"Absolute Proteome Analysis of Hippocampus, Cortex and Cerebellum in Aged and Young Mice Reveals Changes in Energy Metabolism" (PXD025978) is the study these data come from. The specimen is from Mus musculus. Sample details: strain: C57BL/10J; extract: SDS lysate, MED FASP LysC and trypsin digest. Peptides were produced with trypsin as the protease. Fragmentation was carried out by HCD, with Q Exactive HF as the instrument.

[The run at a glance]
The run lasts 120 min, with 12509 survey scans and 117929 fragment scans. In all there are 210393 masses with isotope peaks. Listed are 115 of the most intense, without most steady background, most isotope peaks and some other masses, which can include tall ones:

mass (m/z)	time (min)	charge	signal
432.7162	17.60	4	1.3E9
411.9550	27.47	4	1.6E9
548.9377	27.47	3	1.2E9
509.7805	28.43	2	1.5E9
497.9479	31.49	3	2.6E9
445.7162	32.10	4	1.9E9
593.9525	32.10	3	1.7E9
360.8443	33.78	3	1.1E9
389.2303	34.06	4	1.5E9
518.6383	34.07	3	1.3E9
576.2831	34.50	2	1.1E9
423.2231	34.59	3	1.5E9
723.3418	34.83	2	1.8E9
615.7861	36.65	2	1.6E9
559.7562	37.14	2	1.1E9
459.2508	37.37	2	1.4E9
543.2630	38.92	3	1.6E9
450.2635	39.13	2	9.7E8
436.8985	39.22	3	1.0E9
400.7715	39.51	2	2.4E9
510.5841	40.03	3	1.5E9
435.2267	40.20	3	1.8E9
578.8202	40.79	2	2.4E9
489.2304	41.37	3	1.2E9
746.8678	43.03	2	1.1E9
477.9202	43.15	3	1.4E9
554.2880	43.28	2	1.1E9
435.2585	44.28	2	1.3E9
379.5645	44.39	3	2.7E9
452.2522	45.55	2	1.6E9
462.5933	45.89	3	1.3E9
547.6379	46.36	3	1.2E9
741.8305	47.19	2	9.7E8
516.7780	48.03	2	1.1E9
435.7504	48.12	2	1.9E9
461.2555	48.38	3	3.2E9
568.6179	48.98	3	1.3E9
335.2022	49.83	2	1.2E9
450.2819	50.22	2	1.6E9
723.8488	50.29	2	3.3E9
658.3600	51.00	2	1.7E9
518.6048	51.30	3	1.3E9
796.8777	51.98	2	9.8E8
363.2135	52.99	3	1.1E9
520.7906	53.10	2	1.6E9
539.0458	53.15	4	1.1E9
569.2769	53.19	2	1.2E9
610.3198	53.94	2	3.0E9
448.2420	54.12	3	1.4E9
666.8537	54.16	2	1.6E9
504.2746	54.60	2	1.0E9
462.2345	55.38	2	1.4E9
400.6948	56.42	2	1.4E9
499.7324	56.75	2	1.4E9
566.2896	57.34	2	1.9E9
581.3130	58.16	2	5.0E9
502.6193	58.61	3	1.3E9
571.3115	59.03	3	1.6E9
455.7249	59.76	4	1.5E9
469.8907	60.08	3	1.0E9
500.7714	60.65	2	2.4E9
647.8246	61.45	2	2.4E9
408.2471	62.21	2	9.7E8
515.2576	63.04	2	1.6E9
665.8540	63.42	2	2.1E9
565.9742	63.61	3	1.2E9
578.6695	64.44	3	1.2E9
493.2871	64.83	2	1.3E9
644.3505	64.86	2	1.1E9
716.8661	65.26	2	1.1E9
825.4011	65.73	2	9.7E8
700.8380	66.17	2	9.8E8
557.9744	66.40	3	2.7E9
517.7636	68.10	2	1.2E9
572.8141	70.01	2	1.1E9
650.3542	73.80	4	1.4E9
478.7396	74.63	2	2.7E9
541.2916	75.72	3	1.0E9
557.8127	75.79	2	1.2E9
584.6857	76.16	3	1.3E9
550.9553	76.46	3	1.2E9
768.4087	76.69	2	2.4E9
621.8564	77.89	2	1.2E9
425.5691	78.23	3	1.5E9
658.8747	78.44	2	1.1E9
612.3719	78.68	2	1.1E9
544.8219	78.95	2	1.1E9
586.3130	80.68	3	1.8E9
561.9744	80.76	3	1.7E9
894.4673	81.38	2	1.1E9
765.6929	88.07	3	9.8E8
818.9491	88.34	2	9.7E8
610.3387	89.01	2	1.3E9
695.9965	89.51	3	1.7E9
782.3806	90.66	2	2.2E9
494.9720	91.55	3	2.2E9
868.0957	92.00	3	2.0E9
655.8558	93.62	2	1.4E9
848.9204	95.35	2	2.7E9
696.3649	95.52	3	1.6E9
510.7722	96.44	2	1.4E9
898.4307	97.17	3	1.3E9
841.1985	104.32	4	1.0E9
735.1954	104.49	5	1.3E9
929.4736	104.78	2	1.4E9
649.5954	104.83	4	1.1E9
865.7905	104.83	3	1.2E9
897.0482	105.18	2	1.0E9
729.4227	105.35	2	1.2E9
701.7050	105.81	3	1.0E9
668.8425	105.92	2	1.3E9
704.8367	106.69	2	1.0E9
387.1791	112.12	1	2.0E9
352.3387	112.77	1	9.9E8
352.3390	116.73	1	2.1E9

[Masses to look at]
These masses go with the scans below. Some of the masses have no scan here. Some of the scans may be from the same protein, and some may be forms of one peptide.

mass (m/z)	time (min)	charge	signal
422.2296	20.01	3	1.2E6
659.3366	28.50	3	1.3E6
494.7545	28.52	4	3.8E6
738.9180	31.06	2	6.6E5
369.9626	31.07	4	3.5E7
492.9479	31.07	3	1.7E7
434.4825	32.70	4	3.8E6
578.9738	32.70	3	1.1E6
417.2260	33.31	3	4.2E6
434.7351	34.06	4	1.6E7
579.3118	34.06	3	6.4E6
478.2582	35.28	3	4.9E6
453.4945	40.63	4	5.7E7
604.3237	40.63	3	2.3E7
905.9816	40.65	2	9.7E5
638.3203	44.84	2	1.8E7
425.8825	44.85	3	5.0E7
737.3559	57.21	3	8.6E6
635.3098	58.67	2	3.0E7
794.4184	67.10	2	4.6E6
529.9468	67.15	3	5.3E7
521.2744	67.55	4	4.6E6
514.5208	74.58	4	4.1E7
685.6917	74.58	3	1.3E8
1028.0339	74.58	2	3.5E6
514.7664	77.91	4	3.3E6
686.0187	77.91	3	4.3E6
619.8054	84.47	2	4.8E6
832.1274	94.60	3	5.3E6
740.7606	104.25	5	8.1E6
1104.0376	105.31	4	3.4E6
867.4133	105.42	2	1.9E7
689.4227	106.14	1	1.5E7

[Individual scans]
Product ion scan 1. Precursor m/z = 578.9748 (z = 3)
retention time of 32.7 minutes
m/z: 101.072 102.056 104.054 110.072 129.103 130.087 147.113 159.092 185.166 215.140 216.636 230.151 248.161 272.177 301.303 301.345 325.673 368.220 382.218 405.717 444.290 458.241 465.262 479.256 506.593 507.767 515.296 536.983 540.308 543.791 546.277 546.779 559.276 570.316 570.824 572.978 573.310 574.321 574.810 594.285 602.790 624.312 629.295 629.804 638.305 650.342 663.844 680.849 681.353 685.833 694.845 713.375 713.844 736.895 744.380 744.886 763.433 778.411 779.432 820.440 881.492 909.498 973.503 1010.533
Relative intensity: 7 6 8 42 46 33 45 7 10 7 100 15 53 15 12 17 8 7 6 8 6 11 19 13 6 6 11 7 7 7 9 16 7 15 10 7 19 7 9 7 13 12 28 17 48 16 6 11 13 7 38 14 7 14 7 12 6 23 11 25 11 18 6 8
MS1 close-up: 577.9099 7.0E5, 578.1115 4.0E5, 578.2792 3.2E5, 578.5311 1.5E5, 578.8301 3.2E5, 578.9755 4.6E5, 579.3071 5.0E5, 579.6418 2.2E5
Putative IDs:
1. HRVQELGHGCSALVTK, very strong
Source protein: Talin-1 (Tln1, P26039)
What each peak is: 248.161 (y2+) | 638.305 (b12++) | 129.103 (y1-H2O+) | 147.113 (y1+) | 110.072 (immonium H) | 694.845 (b13++) | 130.087 (y1-NH3+) | 629.295 (b12-H2O++) | 820.440 (b7+) | 778.411 (y8+) | 650.342 (b5+) | 230.151 (y2-H2O+) | 479.256 (b8++) | 602.790 (b11++) | 744.886 (b14++ M+1) | 458.241 (y9++) | 325.673 (b5++) | 744.380 (b14++) | 101.072 (immonium Q) | 572.978 (parent-H2O+++) | 559.276 (b10++) | 685.833 (b13-H2O++) | 102.056 (immonium E) | 382.218 (b6++) | 763.433 (b6+) | 507.767 (b9++)

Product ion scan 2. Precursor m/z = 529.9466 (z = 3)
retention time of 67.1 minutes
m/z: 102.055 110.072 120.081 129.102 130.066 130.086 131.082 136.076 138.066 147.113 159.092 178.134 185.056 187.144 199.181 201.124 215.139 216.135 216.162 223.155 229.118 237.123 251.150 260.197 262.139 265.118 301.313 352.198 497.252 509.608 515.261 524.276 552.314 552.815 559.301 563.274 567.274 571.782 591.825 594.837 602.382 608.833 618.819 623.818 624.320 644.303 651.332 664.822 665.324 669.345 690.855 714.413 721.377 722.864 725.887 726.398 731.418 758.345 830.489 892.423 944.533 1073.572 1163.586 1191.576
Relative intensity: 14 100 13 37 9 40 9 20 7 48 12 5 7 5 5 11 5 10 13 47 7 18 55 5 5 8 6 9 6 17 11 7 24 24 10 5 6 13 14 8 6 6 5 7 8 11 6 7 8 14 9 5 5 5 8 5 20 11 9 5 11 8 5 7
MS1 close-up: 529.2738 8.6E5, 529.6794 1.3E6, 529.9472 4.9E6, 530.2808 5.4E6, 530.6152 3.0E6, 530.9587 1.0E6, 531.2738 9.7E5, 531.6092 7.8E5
Putative IDs:
1. HLTYENVERWLK, very strong
Source protein: Ras-related protein Rab-11B (Rab11b, P46638) (or a close relative)
What each peak is: 110.072 (immonium H) | 251.150 (b2+) | 147.113 (y1+) | 223.155 (a2+) | 130.086 (y1-NH3+) | 129.102 (y1-H2O+) | 731.418 (y5+) | 136.076 (immonium Y) | 237.123 (internal-TY-CO) | 669.345 (y10++) | 102.055 (immonium E) | 571.782 (b9++) | 159.092 (immonium W) | 201.124 (internal-VE-CO) | 944.533 (y7+) | 644.303 (b5+) | 515.261 (b4+) | 758.345 (b6+) | 352.198 (b3+) | 830.489 (y6+) | 265.118 (internal-TY) | 1073.572 (y8+) | 725.887 (y11++) | 665.324 (b10++ M+1) | 664.822 (b10++) | 229.118 (internal-VE) | 524.276 (parent-NH3+++) | 602.382 (y4+) | 497.252 (b4-H2O+) | 260.197 (y2+) | 563.274 (b9-NH3++) | 618.819 (y9++) | 215.139 (internal-LT) | 187.144 (internal-LT-CO)

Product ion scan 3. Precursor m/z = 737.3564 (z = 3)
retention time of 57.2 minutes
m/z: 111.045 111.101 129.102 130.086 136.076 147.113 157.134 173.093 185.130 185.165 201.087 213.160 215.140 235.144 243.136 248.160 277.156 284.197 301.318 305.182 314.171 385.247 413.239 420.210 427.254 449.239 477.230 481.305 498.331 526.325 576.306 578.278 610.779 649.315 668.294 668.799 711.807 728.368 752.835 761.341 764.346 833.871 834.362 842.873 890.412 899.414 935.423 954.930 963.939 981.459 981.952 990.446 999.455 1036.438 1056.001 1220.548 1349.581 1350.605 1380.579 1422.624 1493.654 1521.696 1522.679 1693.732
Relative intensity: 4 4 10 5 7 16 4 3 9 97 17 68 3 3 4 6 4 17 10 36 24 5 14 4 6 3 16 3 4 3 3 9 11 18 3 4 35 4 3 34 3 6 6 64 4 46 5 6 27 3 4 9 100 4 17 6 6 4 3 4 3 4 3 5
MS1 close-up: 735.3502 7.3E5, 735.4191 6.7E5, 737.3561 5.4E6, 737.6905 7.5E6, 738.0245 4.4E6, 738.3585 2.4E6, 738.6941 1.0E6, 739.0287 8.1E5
Putative IDs:
1. VLAELYVSDREGNDATGDGTK, very strong
Source protein: Asparagine--tRNA ligase, cytoplasmic (Nars1, Q8BP47)
What each peak is: 999.455 (y19++) | 185.165 (a2+) | 213.160 (b2+) | 842.873 (y16++) | 899.414 (y17++) | 305.182 (y3+) | 711.807 (y14++) | 761.341 (y15++) | 963.939 (y18++) | 314.171 (internal-LAE) | 649.315 (y7+) | 284.197 (b3+) | 201.087 (internal-AE) | 1056.001 (y20++) | 477.230 (y5+) | 147.113 (y1+) | 413.239 (b4+) | 610.779 (y12++) | 129.102 (y1-H2O+) | 578.278 (y6+) | 990.446 (y19-H2O++) | 185.130 (internal-LA) | 136.076 (immonium Y) | 427.254 (internal-LAEL) | 834.362 (y16-NH3++) | 833.871 (y16-H2O++) | 954.930 (y18-H2O++) | 1220.548 (y12+) | 248.160 (y2+) | 130.086 (y1-NH3+) | 385.247 (a4+) | 243.136 (internal-EL) | 981.952 (b19++) | 890.412 (y17-H2O++) | 668.799 (y13++ M+1) | 277.156 (internal-LY) | 420.210 (y4+) | 498.331 (a5+) | 157.134 (internal-LA-CO) | 173.093 (internal-AT) | 752.835 (y15-NH3++) | 764.346 (y8+) | 215.140 (internal-EL-CO) | 668.294 (y13++) | 526.325 (b5+)

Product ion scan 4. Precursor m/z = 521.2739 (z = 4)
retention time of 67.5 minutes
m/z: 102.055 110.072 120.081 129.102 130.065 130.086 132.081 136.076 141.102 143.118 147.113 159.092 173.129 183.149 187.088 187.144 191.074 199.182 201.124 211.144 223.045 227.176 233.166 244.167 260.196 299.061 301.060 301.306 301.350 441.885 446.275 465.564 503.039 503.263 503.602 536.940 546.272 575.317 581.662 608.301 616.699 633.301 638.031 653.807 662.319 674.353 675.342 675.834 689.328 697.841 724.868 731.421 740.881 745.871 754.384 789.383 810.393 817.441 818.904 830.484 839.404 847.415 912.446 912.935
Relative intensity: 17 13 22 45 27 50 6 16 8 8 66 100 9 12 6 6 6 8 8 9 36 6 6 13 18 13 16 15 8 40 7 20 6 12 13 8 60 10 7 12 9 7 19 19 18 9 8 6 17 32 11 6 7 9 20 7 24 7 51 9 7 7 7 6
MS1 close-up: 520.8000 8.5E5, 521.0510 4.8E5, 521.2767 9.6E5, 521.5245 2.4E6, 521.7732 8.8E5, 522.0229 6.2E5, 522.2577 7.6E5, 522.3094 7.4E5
Putative IDs:
1. RPFRRMNYSDAIEWLK, strong
Source protein: Asparagine--tRNA ligase, cytoplasmic (Nars1, Q8BP47)
What each peak is: 159.092 (immonium W) | 147.113 (y1+) | 546.272 (b13+++) | 818.904 (b13++) | 130.086 (y1-NH3+) | 129.102 (y1-H2O+) | 441.885 (b10+++) | 697.841 (b11++) | 810.393 (b13-NH3++) | 120.081 (immonium F) | 465.564 (b11+++) | 754.384 (b12++) | 653.807 (b10-NH3++) | 260.196 (y2+) | 662.319 (b10++) | 689.328 (b11-NH3++) | 102.055 (immonium E) | 136.076 (immonium Y) | 503.602 (b12+++ M+1) | 503.263 (b12+++) | 608.301 (b14+++) | 575.317 (y4+) | 745.871 (b12-NH3++) | 446.275 (y3+)

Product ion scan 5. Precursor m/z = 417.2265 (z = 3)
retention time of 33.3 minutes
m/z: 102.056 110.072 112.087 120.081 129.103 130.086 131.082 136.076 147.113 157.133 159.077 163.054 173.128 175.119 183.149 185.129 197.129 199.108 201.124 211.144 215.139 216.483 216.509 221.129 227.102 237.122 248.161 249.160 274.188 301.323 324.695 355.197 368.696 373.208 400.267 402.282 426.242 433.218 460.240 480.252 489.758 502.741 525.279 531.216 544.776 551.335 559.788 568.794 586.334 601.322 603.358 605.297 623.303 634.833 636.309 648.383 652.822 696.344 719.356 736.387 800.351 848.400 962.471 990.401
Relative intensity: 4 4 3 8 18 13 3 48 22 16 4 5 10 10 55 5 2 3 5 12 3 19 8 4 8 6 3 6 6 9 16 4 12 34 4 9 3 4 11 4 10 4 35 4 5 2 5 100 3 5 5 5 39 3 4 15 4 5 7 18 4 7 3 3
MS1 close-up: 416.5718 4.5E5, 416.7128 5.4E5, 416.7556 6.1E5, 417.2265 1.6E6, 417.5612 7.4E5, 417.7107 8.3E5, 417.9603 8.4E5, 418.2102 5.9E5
Putative IDs:
1. ISALEGYRGQR, very strong
Source protein: Asparagine--tRNA ligase, cytoplasmic (Nars1, Q8BP47)
What each peak is: 568.794 (y10++) | 136.076 (immonium Y) | 525.279 (y9++) | 736.387 (y6+) | 368.696 (y6++) | 175.119 (y1+) | 173.128 (a2+) | 489.758 (y8++) | 848.400 (y7-NH3+) | 719.356 (y6-NH3+) | 559.788 (y10-H2O++) | 201.124 (b2+) | 433.218 (y7++) | 102.056 (immonium E) | 112.087 (immonium R-NH3)

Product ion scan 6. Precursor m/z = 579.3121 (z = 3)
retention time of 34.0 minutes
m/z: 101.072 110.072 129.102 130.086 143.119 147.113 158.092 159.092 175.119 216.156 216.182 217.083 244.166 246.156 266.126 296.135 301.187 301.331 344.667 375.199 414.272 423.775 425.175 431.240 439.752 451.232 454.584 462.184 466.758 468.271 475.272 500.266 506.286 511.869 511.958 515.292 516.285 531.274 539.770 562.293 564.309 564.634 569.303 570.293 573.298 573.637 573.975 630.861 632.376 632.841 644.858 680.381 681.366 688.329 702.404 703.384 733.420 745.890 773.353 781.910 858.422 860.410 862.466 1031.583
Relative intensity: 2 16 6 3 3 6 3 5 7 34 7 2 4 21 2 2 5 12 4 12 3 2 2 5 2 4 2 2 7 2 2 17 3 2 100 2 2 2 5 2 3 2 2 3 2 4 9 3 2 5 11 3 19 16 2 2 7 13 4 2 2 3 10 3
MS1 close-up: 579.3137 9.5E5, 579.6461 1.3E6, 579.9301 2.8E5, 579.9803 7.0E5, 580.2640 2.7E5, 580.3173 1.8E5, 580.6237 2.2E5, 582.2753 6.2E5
Putative IDs:
1. SDLRHLRAVPTDEAR, very strong
Source protein: Ras-related protein Rab-11B (Rab11b, P46638) (or a close relative)
What each peak is: 511.958 (y13+++) | 246.156 (y2+) | 681.366 (b12++) | 688.329 (y6+) | 110.072 (immonium H) | 745.890 (b13++) | 375.199 (y3+) | 573.975 (parent-NH3+++ M+1) | 175.119 (y1+) | 466.758 (b8-NH3++) | 431.240 (b7-NH3++) | 632.841 (y11++) | 573.637 (parent-NH3+++) | 344.667 (y6++) | 158.092 (y1-NH3+) | 1031.583 (b9-NH3+) | 564.309 (y10++) | 858.422 (y8+) | 516.285 (b9-NH3++) | 475.272 (b8++) | 439.752 (b7++)

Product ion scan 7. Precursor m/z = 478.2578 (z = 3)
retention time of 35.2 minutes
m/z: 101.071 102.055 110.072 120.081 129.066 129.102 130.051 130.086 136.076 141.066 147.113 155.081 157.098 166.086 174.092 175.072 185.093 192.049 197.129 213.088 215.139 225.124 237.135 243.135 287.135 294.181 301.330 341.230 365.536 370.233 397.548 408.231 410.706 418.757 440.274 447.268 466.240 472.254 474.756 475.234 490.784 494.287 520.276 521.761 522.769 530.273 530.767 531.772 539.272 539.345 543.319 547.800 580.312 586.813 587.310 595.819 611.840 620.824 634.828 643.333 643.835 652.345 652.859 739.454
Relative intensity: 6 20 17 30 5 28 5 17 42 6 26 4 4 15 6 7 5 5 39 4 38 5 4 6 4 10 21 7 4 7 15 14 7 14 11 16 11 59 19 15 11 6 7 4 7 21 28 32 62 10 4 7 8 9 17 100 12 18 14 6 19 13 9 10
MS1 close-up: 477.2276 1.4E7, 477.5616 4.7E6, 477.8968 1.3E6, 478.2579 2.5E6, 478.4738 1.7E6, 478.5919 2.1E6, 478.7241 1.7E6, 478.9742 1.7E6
Putative IDs:
1. ELIECARRVSEK, strong
Source protein: Talin-1 (Tln1, P26039)
What each peak is: 595.819 (y10++) | 472.254 (parent-H2O+++) | 215.139 (a2+) | 530.767 (y9-NH3++) | 129.102 (y1-H2O+) | 147.113 (y1+) | 530.273 (y9-H2O++) | 102.055 (a1+) | 474.756 (y8++) | 643.835 (b11++) | 587.310 (y10-NH3++) | 130.086 (y1-NH3+) | 397.548 (y10+++) | 634.828 (b11-H2O++) | 466.240 (y8-NH3++) | 586.813 (y10-H2O++) | 243.135 (b2+) | 225.124 (b2-H2O+)

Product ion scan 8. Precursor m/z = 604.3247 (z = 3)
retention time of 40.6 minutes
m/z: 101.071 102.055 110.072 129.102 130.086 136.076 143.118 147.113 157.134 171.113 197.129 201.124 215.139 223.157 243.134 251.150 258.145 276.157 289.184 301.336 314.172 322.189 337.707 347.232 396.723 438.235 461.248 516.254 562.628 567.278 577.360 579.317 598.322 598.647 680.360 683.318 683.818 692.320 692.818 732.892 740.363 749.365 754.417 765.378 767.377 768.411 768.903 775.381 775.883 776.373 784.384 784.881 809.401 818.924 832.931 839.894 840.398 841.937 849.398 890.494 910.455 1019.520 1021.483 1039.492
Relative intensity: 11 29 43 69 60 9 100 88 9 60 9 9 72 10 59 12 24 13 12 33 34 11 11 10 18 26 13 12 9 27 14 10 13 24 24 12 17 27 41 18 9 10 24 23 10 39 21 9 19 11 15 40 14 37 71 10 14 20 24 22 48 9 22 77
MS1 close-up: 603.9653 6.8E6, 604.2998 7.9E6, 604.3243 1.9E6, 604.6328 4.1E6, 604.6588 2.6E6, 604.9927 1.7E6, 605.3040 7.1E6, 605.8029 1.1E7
Putative IDs:
1. HLRAVPTDEARAFAEK, very strong
Source protein: Ras-related protein Rab-11B (Rab11b, P46638) (or a close relative)
What each peak is: 147.113 (y1+) | 832.931 (b15++) | 129.102 (y1-H2O+) | 130.086 (y1-NH3+) | 110.072 (immonium H) | 768.411 (b14++) | 102.055 (immonium E) | 258.145 (y2-H2O+) | 598.647 (parent-NH3+++) | 890.494 (b8+) | 396.723 (y7++) | 732.892 (b13++) | 577.360 (b5+) | 461.248 (y8++) | 598.322 (parent-H2O+++) | 276.157 (y2+) | 251.150 (b2+) | 289.184 (b5++) | 337.707 (b6++) | 223.157 (a2+) | 1019.520 (b9+)
Probable co-eluting peptide: AVETELEYQK (2+, m/z 605.30): 171.113 (b2+) | 438.235 (y3+) | 567.278 (y4+) | 680.360 (y5+) | 809.401 (y6+) | 910.455 (y7+) | 1039.492 (y8+)

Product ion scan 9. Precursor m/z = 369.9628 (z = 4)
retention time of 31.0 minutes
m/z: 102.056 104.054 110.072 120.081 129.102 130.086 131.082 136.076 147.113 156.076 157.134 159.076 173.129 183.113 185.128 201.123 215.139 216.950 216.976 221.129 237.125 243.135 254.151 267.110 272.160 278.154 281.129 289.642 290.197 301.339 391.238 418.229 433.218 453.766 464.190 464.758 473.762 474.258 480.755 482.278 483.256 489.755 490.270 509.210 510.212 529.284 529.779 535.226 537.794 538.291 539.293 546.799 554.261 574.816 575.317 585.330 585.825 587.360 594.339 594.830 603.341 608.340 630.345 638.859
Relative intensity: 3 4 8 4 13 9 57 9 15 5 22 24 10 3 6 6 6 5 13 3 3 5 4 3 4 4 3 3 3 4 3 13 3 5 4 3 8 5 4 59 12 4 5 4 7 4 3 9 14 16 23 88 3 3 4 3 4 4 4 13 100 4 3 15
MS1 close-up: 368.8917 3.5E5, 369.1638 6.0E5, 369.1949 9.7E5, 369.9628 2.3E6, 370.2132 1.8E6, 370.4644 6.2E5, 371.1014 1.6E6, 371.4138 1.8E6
Relative to scan 5, this peptide measures about 227.16 Da heavier. The peaks in common include that scan's b2+. Moved by the same mass, divided by the ion's charge: scan 5's y6++ to 482.278 (y8++ here), y7++ to 546.799 (y9++ here), y8++ to 603.341 (y10++ here), y9++ to 638.859 (y11++ here).
Putative IDs:
1. ISALEGYRGQRVK, very strong
Source protein: Asparagine--tRNA ligase, cytoplasmic (Nars1, Q8BP47)
What each peak is: 603.341 (y10++) | 546.799 (y9++) | 482.278 (y8++) | 131.082 (internal-SA-CO) | 159.076 (internal-SA) | 157.134 (internal-AL-CO) | 538.291 (y9-NH3++) | 147.113 (y1+) | 638.859 (y11++) | 537.794 (y9-H2O++) | 129.102 (y1-H2O+) | 594.830 (y10-NH3++) | 173.129 (a2+) | 130.086 (y1-NH3+) | 136.076 (immonium Y) | 473.762 (y8-NH3++) | 201.123 (b2+) | 185.128 (internal-AL) | 215.139 (internal-LE-CO) | 453.766 (y7++) | 243.135 (internal-LE) | 254.151 (b3-H2O+) | 594.339 (y10-H2O++) | 587.360 (y5+) | 272.160 (b3+) | 102.056 (immonium E) | 630.345 (y11-NH3++) | 183.113 (b2-H2O+)

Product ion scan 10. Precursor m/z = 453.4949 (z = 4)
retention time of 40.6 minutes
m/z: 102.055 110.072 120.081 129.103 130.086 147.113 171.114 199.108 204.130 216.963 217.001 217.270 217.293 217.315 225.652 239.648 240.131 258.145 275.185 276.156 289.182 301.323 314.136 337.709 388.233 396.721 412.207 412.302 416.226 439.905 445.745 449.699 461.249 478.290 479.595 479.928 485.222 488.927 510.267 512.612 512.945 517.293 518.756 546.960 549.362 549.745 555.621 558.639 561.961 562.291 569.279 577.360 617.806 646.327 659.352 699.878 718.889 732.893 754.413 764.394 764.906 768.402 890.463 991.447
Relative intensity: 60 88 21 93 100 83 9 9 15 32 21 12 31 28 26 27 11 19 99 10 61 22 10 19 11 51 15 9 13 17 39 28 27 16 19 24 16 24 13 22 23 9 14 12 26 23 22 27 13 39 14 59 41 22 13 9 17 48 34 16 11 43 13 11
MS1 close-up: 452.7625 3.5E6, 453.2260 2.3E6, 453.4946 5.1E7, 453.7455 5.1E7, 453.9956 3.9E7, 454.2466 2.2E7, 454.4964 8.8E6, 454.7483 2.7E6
The same neutral mass as scan 8, at another charge and at about the same time. Recurring here: scan 8's b5+, b5++, b6++, b13++, b14++, y1+, y2+ and y7++.
Putative IDs:
1. HLRAVPTDEARAFAEK, very strong
Source protein: Ras-related protein Rab-11B (Rab11b, P46638) (or a close relative)
What each peak is: 130.086 (y1-NH3+) | 129.103 (y1-H2O+) | 110.072 (immonium H) | 147.113 (y1+) | 289.182 (b5++) | 102.055 (immonium E) | 577.360 (b5+) | 396.721 (y7++) | 732.893 (b13++) | 768.402 (b14++) | 617.806 (y11++) | 445.745 (b8++) | 558.639 (y15+++) | 239.648 (b4++) | 549.362 (a5+) | 488.927 (b13+++) | 512.945 (b14+++ M+1) | 512.612 (b14+++) | 555.621 (b15+++) | 120.081 (immonium F) | 258.145 (y2-H2O+) | 337.709 (b6++) | 439.905 (b12+++) | 478.290 (b4+) | 204.130 (b3++) | 412.207 (y11+++) | 569.279 (y10++) | 518.756 (y9++) | 659.352 (b12++) | 510.267 (b9++) | 416.226 (b11+++) | 388.233 (b7++) | 276.156 (y2+) | 314.136 (internal-PTD) | 171.114 (internal-AV) | 199.108 (internal-PT)

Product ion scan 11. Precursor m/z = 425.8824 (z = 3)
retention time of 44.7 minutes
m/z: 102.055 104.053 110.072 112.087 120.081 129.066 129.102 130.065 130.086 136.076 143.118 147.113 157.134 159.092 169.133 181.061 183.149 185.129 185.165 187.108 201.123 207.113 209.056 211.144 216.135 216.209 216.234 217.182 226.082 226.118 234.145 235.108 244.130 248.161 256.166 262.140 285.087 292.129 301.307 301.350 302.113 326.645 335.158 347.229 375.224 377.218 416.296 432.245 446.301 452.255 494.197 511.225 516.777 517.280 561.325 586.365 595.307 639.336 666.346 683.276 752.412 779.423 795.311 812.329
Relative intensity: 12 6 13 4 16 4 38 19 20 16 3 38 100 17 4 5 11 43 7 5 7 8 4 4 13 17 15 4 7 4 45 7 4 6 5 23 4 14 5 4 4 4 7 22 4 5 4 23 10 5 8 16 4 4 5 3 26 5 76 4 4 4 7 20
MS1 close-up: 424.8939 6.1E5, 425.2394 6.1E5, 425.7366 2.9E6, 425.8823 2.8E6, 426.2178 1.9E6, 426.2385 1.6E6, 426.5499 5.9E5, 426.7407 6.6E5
Putative IDs:
1. ENERWDVISK, very strong
Source protein: Asparagine--tRNA ligase, cytoplasmic (Nars1, Q8BP47)
What each peak is: 234.145 (y2+) | 129.102 (y1-H2O+) | 147.113 (y1+) | 347.229 (y3+) | 812.329 (b6-H2O+) | 130.086 (y1-NH3+) | 159.092 (immonium W) | 511.225 (b4-H2O+) | 216.135 (y2-H2O+) | 102.055 (a1+) | 446.301 (y4+) | 226.082 (b2-H2O+) | 452.255 (y7++) | 561.325 (y5+) | 517.280 (y8++ M+1) | 112.087 (immonium R-NH3) | 516.777 (y8++)

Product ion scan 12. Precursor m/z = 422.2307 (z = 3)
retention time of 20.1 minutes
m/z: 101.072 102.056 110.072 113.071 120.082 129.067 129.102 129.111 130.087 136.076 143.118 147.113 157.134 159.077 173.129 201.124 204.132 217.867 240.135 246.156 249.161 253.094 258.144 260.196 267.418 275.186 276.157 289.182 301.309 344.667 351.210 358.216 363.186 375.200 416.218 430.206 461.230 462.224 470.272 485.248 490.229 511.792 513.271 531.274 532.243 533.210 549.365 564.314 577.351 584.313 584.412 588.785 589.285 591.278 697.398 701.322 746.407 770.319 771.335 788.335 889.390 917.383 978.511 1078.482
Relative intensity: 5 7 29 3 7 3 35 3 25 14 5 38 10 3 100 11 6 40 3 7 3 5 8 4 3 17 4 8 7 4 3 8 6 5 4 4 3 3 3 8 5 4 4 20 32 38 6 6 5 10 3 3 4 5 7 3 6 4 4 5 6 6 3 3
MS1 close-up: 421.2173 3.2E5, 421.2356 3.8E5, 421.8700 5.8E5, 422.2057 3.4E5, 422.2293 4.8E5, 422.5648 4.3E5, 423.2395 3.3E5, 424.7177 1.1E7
Relative to scan 6, the neutral mass is about 471.24 Da lighter. The peaks in common include scan 6's y2+, y3+, y6++ and y10++. Moved by the same mass, divided by the ion's charge: that scan's b7++ to 204.132 (b3++ here).
Putative IDs:
1. HLRAVPTDEAR, strong
Source protein: Ras-related protein Rab-11B (Rab11b, P46638) (or a close relative)
What each peak is: 110.072 (immonium H) | 289.182 (b5++) | 246.156 (y2+) | 102.056 (immonium E) | 564.314 (y10++) | 204.132 (b3++) | 549.365 (a5+) | 591.278 (y5+) | 577.351 (b5+) | 490.229 (y4+) | 375.200 (y3+) | 344.667 (y6++)

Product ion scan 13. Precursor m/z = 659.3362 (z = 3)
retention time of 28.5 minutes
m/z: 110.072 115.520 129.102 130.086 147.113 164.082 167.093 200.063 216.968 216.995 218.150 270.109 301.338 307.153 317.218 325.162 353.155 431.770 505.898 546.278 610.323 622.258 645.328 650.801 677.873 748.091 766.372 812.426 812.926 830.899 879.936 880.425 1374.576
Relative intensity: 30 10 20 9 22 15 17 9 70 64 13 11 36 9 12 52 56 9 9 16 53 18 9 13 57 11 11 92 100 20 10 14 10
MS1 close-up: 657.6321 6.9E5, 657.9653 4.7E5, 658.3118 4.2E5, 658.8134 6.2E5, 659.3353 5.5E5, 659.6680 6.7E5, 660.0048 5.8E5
Putative IDs:
1. ASGHPGDPESQQRLAQVAK, strong
Source protein: Talin-1 (Tln1, P26039)
What each peak is: 812.926 (y15++ M+1) | 812.426 (y15++) | 677.873 (y12++) | 353.155 (b4+) | 325.162 (a4+) | 110.072 (immonium H) | 147.113 (y1+) | 129.102 (y1-H2O+) | 622.258 (b7+) | 218.150 (y2+) | 317.218 (y3+) | 270.109 (internal-PGD) | 766.372 (b15++) | 879.936 (b17++) | 130.086 (y1-NH3+)

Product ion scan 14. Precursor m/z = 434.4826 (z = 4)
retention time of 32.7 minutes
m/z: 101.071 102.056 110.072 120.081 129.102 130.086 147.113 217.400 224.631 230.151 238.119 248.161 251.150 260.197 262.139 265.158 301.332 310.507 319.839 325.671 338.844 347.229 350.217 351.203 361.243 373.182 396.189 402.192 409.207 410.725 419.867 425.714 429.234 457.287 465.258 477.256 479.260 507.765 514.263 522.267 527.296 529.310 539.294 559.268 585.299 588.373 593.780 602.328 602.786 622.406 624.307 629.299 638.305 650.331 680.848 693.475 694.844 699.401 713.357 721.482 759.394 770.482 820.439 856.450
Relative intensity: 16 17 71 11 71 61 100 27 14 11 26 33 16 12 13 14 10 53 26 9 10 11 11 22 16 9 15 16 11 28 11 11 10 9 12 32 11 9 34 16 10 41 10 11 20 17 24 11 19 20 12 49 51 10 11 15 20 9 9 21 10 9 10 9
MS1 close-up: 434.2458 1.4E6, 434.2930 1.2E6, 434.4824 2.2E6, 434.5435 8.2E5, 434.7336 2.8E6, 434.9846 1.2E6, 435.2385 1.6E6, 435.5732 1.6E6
The same neutral mass as scan 1, in a different charge state and at about the same time. Recurring here: scan 1's b8++, b9++, b10++, b11++, b12++, b13++, y1+ and y2+.
Putative IDs:
1. HRVQELGHGCSALVTK, very strong
Source protein: Talin-1 (Tln1, P26039)
What each peak is: 147.113 (y1+) | 129.102 (y1-H2O+) | 110.072 (immonium H) | 130.086 (y1-NH3+) | 638.305 (b12++) | 629.299 (b12-H2O++) | 248.161 (y2+) | 410.725 (b7++) | 319.839 (b8+++) | 593.780 (b11-H2O++) | 694.844 (b13++) | 602.786 (b11++) | 102.056 (immonium E) | 101.071 (immonium Q) | 402.192 (b11+++) | 347.229 (y3+) | 559.268 (b10++) | 479.260 (b8++) | 230.151 (y2-H2O+) | 338.844 (b9+++) | 820.439 (b7+) | 650.331 (b5+) | 373.182 (b10+++) | 507.765 (b9++) | 325.671 (b5++)
Probable co-eluting peptide: VREEAQNLTLK (3+, m/z 434.25): 260.197 (y2+) | 361.243 (y3+) | 514.263 (b4+) | 585.299 (b5+) | 588.373 (y5+) | 713.357 (b6+)

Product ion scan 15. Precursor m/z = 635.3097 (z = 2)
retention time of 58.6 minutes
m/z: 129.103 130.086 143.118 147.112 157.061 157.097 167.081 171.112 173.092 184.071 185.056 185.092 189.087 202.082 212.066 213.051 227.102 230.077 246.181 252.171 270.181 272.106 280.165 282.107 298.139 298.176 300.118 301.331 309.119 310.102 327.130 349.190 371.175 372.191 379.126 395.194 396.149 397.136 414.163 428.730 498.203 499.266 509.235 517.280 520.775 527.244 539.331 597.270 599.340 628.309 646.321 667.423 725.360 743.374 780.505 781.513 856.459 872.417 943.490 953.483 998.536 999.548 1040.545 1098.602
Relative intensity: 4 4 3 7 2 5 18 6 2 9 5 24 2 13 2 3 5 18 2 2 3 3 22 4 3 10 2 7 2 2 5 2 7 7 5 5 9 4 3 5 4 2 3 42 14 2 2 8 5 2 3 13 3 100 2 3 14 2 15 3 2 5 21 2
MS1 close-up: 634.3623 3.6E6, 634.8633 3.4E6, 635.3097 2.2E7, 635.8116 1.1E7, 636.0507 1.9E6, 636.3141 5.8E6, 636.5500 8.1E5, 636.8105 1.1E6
Putative IDs:
1. NDPSLPEPACVK, very strong
Source protein: Asparagine--tRNA ligase, cytoplasmic (Nars1, Q8BP47)
What each peak is: 743.374 (y7+) | 517.280 (y5+) | 185.092 (internal-PS) | 280.165 (internal-PSL-H2O) | 1040.545 (y10+) | 230.077 (b2+) | 167.081 (internal-PS-H2O) | 943.490 (y9+) | 520.775 (y10++) | 856.459 (y8+) | 202.082 (a2+) | 298.176 (internal-PSL) | 396.149 (b4-H2O+) | 597.270 (internal-PEPACV) | 371.175 (internal-PACV) | 372.191 (y7++) | 147.112 (y1+) | 157.097 (internal-PS-CO) | 327.130 (b3+) | 227.102 (internal-PE) | 428.730 (y8++) | 395.194 (internal-PEPA) | 397.136 (b4-NH3+) | 498.203 (internal-PEPAC) | 130.086 (y1-NH3+) | 282.107 (internal-DPS-H2O) | 129.103 (y1-H2O+) | 272.106 (internal-PAC) | 509.235 (b5-H2O+) | 725.360 (y7-H2O+) | 646.321 (y6+) | 213.051 (b2-NH3+) | 298.139 (internal-EPA) | 414.163 (b4+) | 310.102 (b3-NH3+) | 527.244 (b5+) | 349.190 (y3+) | 246.181 (y2+) | 300.118 (internal-DPS) | 628.309 (y6-H2O+) | 212.066 (b2-H2O+) | 309.119 (b3-H2O+)

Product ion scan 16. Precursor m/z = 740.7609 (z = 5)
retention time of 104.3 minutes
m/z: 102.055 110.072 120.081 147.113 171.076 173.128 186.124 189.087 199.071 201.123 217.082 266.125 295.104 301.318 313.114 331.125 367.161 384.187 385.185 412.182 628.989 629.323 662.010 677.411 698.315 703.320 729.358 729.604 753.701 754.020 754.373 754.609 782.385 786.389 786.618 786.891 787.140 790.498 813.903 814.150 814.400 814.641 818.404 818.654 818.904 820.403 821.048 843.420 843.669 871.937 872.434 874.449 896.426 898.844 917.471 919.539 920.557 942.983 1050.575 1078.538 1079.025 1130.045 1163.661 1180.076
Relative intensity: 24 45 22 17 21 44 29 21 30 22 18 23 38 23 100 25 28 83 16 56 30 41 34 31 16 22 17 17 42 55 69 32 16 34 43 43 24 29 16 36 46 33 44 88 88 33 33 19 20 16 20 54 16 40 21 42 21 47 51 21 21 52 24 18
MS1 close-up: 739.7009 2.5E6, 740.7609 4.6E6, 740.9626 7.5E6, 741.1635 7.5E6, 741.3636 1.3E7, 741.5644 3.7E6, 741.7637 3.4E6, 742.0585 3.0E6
Putative IDs:
1. ESNVQEVRCPVTVCGDVHGQFHDLMELFRIGGK, strong
Source protein: Serine/threonine-protein phosphatase 2A catalytic subunit alpha isoform (Ppp2ca, P63330) (or a close relative)
What each peak is: 313.114 (b3-H2O+) | 412.182 (b4-H2O+) | 874.449 (y15++) | 1130.045 (y20++) | 1050.575 (y9+) | 942.983 (y16++) | 110.072 (immonium H) | 753.701 (y20+++) | 919.539 (y8+) | 629.323 (y16+++ M+1) | 662.010 (y17+++) | 820.403 (y22+++) | 677.411 (y6+) | 628.989 (y16+++) | 199.071 (b2-H2O+) | 790.498 (y7+) | 186.124 (y2-H2O+) | 331.125 (b3+) | 102.055 (a1+) | 1163.661 (y10+) | 120.081 (immonium F) | 189.087 (a2+) | 1078.538 (y19++) | 217.082 (b2+) | 147.113 (y1+)

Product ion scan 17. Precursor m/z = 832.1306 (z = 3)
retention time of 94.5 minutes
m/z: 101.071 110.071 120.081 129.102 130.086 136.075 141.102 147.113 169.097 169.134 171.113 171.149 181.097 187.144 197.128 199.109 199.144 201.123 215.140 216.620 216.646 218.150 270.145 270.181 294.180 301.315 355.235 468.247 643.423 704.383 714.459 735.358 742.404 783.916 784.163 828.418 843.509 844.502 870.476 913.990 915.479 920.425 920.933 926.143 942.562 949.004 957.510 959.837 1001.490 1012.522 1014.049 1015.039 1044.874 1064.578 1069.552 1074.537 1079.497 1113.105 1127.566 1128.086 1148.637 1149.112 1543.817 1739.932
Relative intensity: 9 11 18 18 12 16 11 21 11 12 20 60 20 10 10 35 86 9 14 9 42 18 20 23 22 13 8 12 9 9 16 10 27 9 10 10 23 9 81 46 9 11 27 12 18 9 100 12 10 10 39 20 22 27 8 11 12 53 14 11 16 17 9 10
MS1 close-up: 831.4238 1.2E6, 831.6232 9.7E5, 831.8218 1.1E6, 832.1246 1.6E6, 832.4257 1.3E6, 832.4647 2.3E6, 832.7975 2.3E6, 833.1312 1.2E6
Putative IDs:
1. VVAPTISSPVCQEQLVEAGRLVAK, very strong
Source protein: Talin-1 (Tln1, P26039)
What each peak is: 957.510 (y18++) | 199.144 (b2+) | 870.476 (y16++) | 171.149 (a2+) | 1113.105 (y21++) | 913.990 (y17++) | 1014.049 (y19++) | 199.109 (internal-PT) | 1064.578 (y20++) | 742.404 (y21+++) | 270.181 (b3+) | 843.509 (y8+) | 147.113 (y1+) | 181.097 (internal-PT-H2O) | 270.145 (internal-APT) | 171.113 (internal-VA) | 129.102 (y1-H2O+) | 218.150 (y2+) | 942.562 (y9+) | 714.459 (y7+) | 1148.637 (y22++) | 215.140 (internal-TI) | 169.134 (internal-PV-CO) | 130.086 (y1-NH3+) | 141.102 (internal-AP-CO) | 169.097 (internal-AP) | 187.144 (internal-TI-CO) | 197.128 (internal-PV) | 1739.932 (y16+) | 101.071 (immonium Q) | 643.423 (y6+) | 949.004 (y18-NH3++) | 1543.817 (y14+) | 201.123 (y2-NH3+)

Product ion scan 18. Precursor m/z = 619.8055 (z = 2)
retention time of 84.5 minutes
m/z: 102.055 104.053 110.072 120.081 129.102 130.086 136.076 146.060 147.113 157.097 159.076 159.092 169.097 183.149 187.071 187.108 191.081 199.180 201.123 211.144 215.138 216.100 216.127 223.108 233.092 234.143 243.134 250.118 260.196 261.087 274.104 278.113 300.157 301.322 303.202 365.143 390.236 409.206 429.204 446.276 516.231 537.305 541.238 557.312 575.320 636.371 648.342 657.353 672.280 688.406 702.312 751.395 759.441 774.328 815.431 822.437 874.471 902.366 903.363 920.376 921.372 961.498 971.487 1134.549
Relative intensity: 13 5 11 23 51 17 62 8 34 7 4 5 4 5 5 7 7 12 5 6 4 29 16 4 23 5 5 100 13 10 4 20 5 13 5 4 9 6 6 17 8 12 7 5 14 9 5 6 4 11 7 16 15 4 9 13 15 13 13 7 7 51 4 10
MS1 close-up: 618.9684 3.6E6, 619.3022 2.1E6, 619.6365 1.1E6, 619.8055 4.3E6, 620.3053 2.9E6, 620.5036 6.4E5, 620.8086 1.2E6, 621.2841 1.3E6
Compared with scan 4, this peptide measures about 843.47 Da lighter. The peaks in common include that scan's y1+, y2+, y3+ and y4+.
Putative IDs:
1. NYSDAIEWLK, very strong
Source protein: Asparagine--tRNA ligase, cytoplasmic (Nars1, Q8BP47)
What each peak is: 250.118 (a2+) | 136.076 (immonium Y) | 961.498 (y8+) | 129.102 (y1-H2O+) | 147.113 (y1+) | 278.113 (b2+) | 130.086 (y1-NH3+) | 446.276 (y3+) | 759.441 (y6+) | 874.471 (y7+) | 575.320 (y4+) | 260.196 (y2+) | 102.055 (immonium E) | 688.406 (y5+) | 261.087 (b2-NH3+) | 300.157 (internal-DAI) | 557.312 (y4-H2O+) | 187.071 (internal-DA) | 159.092 (immonium W) | 243.134 (internal-IE) | 159.076 (internal-DA-CO) | 274.104 (internal-SDA) | 215.138 (internal-IE-CO) | 365.143 (b3+)

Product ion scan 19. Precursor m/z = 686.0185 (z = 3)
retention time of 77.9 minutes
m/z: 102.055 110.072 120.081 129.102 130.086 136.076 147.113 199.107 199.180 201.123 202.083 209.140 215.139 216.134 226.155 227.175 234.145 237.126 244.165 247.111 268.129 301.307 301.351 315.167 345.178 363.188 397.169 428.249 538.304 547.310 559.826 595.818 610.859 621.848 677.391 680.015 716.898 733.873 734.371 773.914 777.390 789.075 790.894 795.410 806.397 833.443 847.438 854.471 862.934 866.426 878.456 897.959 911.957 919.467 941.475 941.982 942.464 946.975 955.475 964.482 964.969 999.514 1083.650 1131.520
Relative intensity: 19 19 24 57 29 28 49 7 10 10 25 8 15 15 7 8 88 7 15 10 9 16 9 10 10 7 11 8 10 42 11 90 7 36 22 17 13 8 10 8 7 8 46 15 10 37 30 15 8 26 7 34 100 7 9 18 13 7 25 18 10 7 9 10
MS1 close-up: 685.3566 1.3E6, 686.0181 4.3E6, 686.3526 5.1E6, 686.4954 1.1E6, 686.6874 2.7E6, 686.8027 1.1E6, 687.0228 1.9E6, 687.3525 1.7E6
Putative IDs:
1. SNLLSRFTRN[Deamidated]EFNLESK, very strong
Source protein: Ras-related protein Rab-11B (Rab11b, P46638) (or a close relative)
What each peak is: 911.957 (b15++) | 595.818 (b10++) | 234.145 (y2+) | 129.102 (y1-H2O+) | 147.113 (y1+) | 790.894 (b13++) | 847.438 (b14++) | 130.086 (y1-NH3+) | 866.426 (y7+) | 955.475 (b16++) | 202.083 (b2+) | 120.081 (immonium F) | 102.055 (immonium E) | 680.015 (parent-H2O+++) | 216.134 (y2-H2O+) | 734.371 (b12++ M+1) | 315.167 (b3+) | 345.178 (y3-H2O+) | 199.180 (internal-LL-CO) | 806.397 (y13-NH3++) | 201.123 (internal-LS) | 538.304 (b9++) | 733.873 (b12++) | 862.934 (y14-NH3++) | 227.175 (internal-LL) | 428.249 (b4+) | 363.188 (y3+)

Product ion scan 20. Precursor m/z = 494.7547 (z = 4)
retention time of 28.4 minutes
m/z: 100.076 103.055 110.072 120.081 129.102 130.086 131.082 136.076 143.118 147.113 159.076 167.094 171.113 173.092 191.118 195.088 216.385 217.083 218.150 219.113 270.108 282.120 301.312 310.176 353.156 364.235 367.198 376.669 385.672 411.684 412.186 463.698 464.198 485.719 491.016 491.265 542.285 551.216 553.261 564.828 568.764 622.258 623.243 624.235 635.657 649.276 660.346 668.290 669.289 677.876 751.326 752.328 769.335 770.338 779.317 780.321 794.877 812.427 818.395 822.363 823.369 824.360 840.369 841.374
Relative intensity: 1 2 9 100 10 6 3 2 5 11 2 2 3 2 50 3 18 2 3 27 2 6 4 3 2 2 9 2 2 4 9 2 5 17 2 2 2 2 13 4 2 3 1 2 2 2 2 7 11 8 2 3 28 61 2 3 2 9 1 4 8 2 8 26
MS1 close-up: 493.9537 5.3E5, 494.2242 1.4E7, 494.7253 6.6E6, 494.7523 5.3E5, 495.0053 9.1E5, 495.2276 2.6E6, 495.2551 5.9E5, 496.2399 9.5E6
The same neutral mass as scan 13, at another charge and at about the same time. Recurring here: scan 13's b4+, b7+, y1+, y2+, y12++ and y15++.
Putative IDs:
1. ASGHPGDPESQQRLAQVAK, strong
Source protein: Talin-1 (Tln1, P26039)
What each peak is: 147.113 (y1+) | 129.102 (y1-H2O+) | 110.072 (immonium H) | 812.427 (y15++) | 677.876 (y12++) | 130.086 (y1-NH3+) | 564.828 (y10++) | 622.258 (b7+) | 218.150 (y2+) | 131.082 (a2+) | 635.657 (y18+++) | 159.076 (b2+) | 353.156 (b4+)

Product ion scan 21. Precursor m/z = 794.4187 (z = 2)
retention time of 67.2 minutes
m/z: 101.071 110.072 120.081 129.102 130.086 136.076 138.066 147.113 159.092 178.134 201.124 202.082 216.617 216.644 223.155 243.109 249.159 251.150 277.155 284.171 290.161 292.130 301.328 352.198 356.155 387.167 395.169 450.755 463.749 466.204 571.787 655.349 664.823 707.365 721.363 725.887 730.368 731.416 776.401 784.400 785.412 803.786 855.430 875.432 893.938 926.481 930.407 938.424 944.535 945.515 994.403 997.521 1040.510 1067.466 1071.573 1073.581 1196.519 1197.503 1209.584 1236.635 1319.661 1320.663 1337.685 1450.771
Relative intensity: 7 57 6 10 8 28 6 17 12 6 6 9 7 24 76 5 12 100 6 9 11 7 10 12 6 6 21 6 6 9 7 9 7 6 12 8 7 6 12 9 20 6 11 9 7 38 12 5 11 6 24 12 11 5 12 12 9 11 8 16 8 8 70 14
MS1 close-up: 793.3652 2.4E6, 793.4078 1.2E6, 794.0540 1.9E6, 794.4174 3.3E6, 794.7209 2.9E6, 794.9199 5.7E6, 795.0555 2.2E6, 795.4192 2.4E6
Same neutral mass as scan 2, at another charge and at about the same time. The peaks in common include scan 2's b3+, b9++, b10++, y1+, y5+, y7+, y8+ and y11++.
Putative IDs:
1. HLTYENVERWLK, very strong
Source protein: Ras-related protein Rab-11B (Rab11b, P46638) (or a close relative)
What each peak is: 251.150 (b2+) | 223.155 (a2+) | 1337.685 (y10+) | 110.072 (immonium H) | 136.076 (immonium Y) | 785.412 (parent-H2O++) | 147.113 (y1+) | 1236.635 (y9+) | 1450.771 (y11+) | 1073.581 (y8+) | 352.198 (b3+) | 721.363 (b11++) | 159.092 (immonium W) | 944.535 (y7+) | 129.102 (y1-H2O+) | 1320.663 (y10-NH3+) | 130.086 (y1-NH3+) | 1319.661 (y10-H2O+) | 725.887 (y11++) | 664.823 (b10++) | 571.787 (b9++) | 731.416 (y5+)

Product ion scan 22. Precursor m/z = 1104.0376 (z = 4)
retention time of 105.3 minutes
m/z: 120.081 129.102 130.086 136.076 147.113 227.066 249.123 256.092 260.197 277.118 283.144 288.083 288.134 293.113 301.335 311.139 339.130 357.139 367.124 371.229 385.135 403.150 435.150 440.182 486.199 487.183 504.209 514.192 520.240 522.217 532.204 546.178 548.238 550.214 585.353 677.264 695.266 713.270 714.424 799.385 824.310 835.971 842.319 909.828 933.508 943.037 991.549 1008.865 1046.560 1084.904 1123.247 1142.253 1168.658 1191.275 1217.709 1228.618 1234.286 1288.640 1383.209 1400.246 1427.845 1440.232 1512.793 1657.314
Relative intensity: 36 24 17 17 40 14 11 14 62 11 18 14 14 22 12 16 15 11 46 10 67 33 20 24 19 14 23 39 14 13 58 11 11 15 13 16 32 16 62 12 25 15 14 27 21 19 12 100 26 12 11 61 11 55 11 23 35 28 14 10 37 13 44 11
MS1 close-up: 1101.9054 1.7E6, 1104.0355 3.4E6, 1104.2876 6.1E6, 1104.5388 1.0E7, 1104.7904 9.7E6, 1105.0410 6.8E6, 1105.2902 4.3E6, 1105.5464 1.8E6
Putative IDs:
1. EDGTFYEFGDDIPEAPERLMTDTINEPILLCRFPVEIK, very strong
Source protein: Asparagine--tRNA ligase, cytoplasmic (Nars1, Q8BP47)
What each peak is: 1008.865 (y26+++) | 385.135 (b4-H2O+) | 260.197 (y2+) | 714.424 (y12++) | 1142.253 (y30+++) | 532.204 (b5-H2O+) | 1191.275 (y31+++) | 1512.793 (y26++) | 147.113 (y1+) | 1427.845 (y12+) | 120.081 (immonium F) | 1234.286 (y32+++) | 403.150 (b4+) | 695.266 (b6-H2O+) | 1288.640 (y33+++) | 909.828 (y23+++) | 1046.560 (y27+++) | 824.310 (b7-H2O+) | 440.182 (internal-FYE) | 129.102 (y1-H2O+) | 293.113 (internal-YE) | 933.508 (y24+++) | 435.150 (internal-FGDD) | 943.037 (y16++) | 283.144 (internal-FY-CO) | 130.086 (y1-NH3+) | 136.076 (immonium Y) | 311.139 (internal-FY) | 713.270 (b6+) | 550.214 (b5+) | 835.971 (y14++) | 842.319 (b7+) | 227.066 (b2-H2O+) | 288.083 (internal-GDD) | 522.217 (a5+) | 585.353 (y5+) | 991.549 (y8+) | 1084.904 (y28+++) | 1217.709 (y10+) | 277.118 (internal-EF) | 249.123 (internal-TF) | 1123.247 (y29+++) | 371.229 (y3-H2O+)

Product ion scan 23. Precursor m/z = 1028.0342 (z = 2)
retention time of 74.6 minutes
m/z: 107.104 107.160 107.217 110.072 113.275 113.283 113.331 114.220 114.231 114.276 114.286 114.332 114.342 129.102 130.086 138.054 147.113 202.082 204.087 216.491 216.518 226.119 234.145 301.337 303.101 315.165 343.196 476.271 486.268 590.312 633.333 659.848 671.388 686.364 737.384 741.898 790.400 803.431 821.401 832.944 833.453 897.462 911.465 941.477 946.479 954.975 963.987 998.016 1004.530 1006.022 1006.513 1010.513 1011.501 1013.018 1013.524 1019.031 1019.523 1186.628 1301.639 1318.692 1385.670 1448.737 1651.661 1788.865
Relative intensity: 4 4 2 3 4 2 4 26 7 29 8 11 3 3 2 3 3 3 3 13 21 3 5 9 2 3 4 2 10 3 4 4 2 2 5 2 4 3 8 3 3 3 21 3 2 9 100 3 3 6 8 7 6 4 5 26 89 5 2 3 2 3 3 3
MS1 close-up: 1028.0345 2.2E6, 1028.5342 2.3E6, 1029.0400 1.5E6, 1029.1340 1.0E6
Relative to scan 19, this peptide measures about 0.98 Da lighter. The peaks in common include that scan's b2+, b3+, y1+ and y2+. Moved by the same mass, divided by the ion's charge: that scan's b13++ to 790.400, b15++ to 911.465, b16++ to 954.975.
Putative IDs:
1. SNLLSRFTRNEFNLESK, very strong
Source protein: Ras-related protein Rab-11B (Rab11b, P46638) (or a close relative)
What each peak is: 1019.523 (parent-NH3++) | 1019.031 (parent-H2O++) | 911.465 (b15++) | 954.975 (b16++) | 234.145 (y2+) | 737.384 (y6+) | 790.400 (b13++) | 659.848 (b11++) | 1318.692 (b11+) | 315.165 (b3+) | 1448.737 (b12-NH3+) | 129.102 (y1-H2O+) | 202.082 (b2+) | 147.113 (y1+) | 590.312 (y5+) | 476.271 (y4+) | 671.388 (b6+) | 130.086 (y1-NH3+) | 946.479 (b16-NH3++)

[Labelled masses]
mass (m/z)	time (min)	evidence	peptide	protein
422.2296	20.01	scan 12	HLRAVPTDEAR	Rab11b (or a close relative)
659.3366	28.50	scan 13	ASGHPGDPESQQRLAQVAK	Tln1
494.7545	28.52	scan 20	ASGHPGDPESQQRLAQVAK	Tln1
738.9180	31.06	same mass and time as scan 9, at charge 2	ISALEGYRGQRVK	Nars1
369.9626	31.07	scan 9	ISALEGYRGQRVK	Nars1
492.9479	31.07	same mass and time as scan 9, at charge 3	ISALEGYRGQRVK	Nars1
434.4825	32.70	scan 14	HRVQELGHGCSALVTK	Tln1
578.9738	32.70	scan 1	HRVQELGHGCSALVTK	Tln1
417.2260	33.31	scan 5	ISALEGYRGQR	Nars1
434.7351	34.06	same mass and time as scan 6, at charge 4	SDLRHLRAVPTDEAR	Rab11b (or a close relative)
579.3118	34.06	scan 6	SDLRHLRAVPTDEAR	Rab11b (or a close relative)
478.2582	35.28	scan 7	ELIECARRVSEK	Tln1
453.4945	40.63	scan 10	HLRAVPTDEARAFAEK	Rab11b (or a close relative)
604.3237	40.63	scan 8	HLRAVPTDEARAFAEK	Rab11b (or a close relative)
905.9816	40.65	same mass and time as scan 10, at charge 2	HLRAVPTDEARAFAEK	Rab11b (or a close relative)
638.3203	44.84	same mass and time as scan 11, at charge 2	ENERWDVISK	Nars1
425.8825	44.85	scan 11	ENERWDVISK	Nars1
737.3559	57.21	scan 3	VLAELYVSDREGNDATGDGTK	Nars1
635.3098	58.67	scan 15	NDPSLPEPACVK	Nars1
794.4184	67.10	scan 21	HLTYENVERWLK	Rab11b (or a close relative)
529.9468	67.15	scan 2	HLTYENVERWLK	Rab11b (or a close relative)
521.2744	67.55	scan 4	RPFRRMNYSDAIEWLK	Nars1
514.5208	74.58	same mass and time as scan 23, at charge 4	SNLLSRFTRNEFNLESK	Rab11b (or a close relative)
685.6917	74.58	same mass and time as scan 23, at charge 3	SNLLSRFTRNEFNLESK	Rab11b (or a close relative)
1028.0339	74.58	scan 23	SNLLSRFTRNEFNLESK	Rab11b (or a close relative)
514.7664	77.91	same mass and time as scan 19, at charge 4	SNLLSRFTRN[Deamidated]EFNLESK	Rab11b (or a close relative)
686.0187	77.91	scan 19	SNLLSRFTRN[Deamidated]EFNLESK	Rab11b (or a close relative)
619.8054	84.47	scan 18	NYSDAIEWLK	Nars1
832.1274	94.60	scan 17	VVAPTISSPVCQEQLVEAGRLVAK	Tln1
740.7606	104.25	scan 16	ESNVQEVRCPVTVCGDVHGQFHDLMELFRIGGK	Ppp2ca (or a close relative)
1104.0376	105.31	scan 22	EDGTFYEFGDDIPEAPERLMTDTINEPILLCRFPVEIK	Nars1
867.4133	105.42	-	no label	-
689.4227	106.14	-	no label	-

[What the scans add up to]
- Scans 1, 7, 13, 14, 17 and 20: 4 peptides of Talin-1 (Tln1, P26039). These scans cover residues 722-745, 1172-1190, 1918-1933 and 1949-1960 of its 2541 residues.
- Scans 2, 6, 8, 10, 12, 19, 21 and 23: 5 peptides of Ras-related protein Rab-11B (Rab11b, P46638). These scans cover residues 25-41, 96-107 and 126-145 of its 218 residues. Each could also come from a close relative.
- Scans 3, 4, 5, 9, 11, 15, 18 and 22: 8 peptides of Asparagine--tRNA ligase, cytoplasmic (Nars1, Q8BP47). These scans cover residues 13-33, 62-71, 116-140, 397-412 and 419-456 of its 559 residues.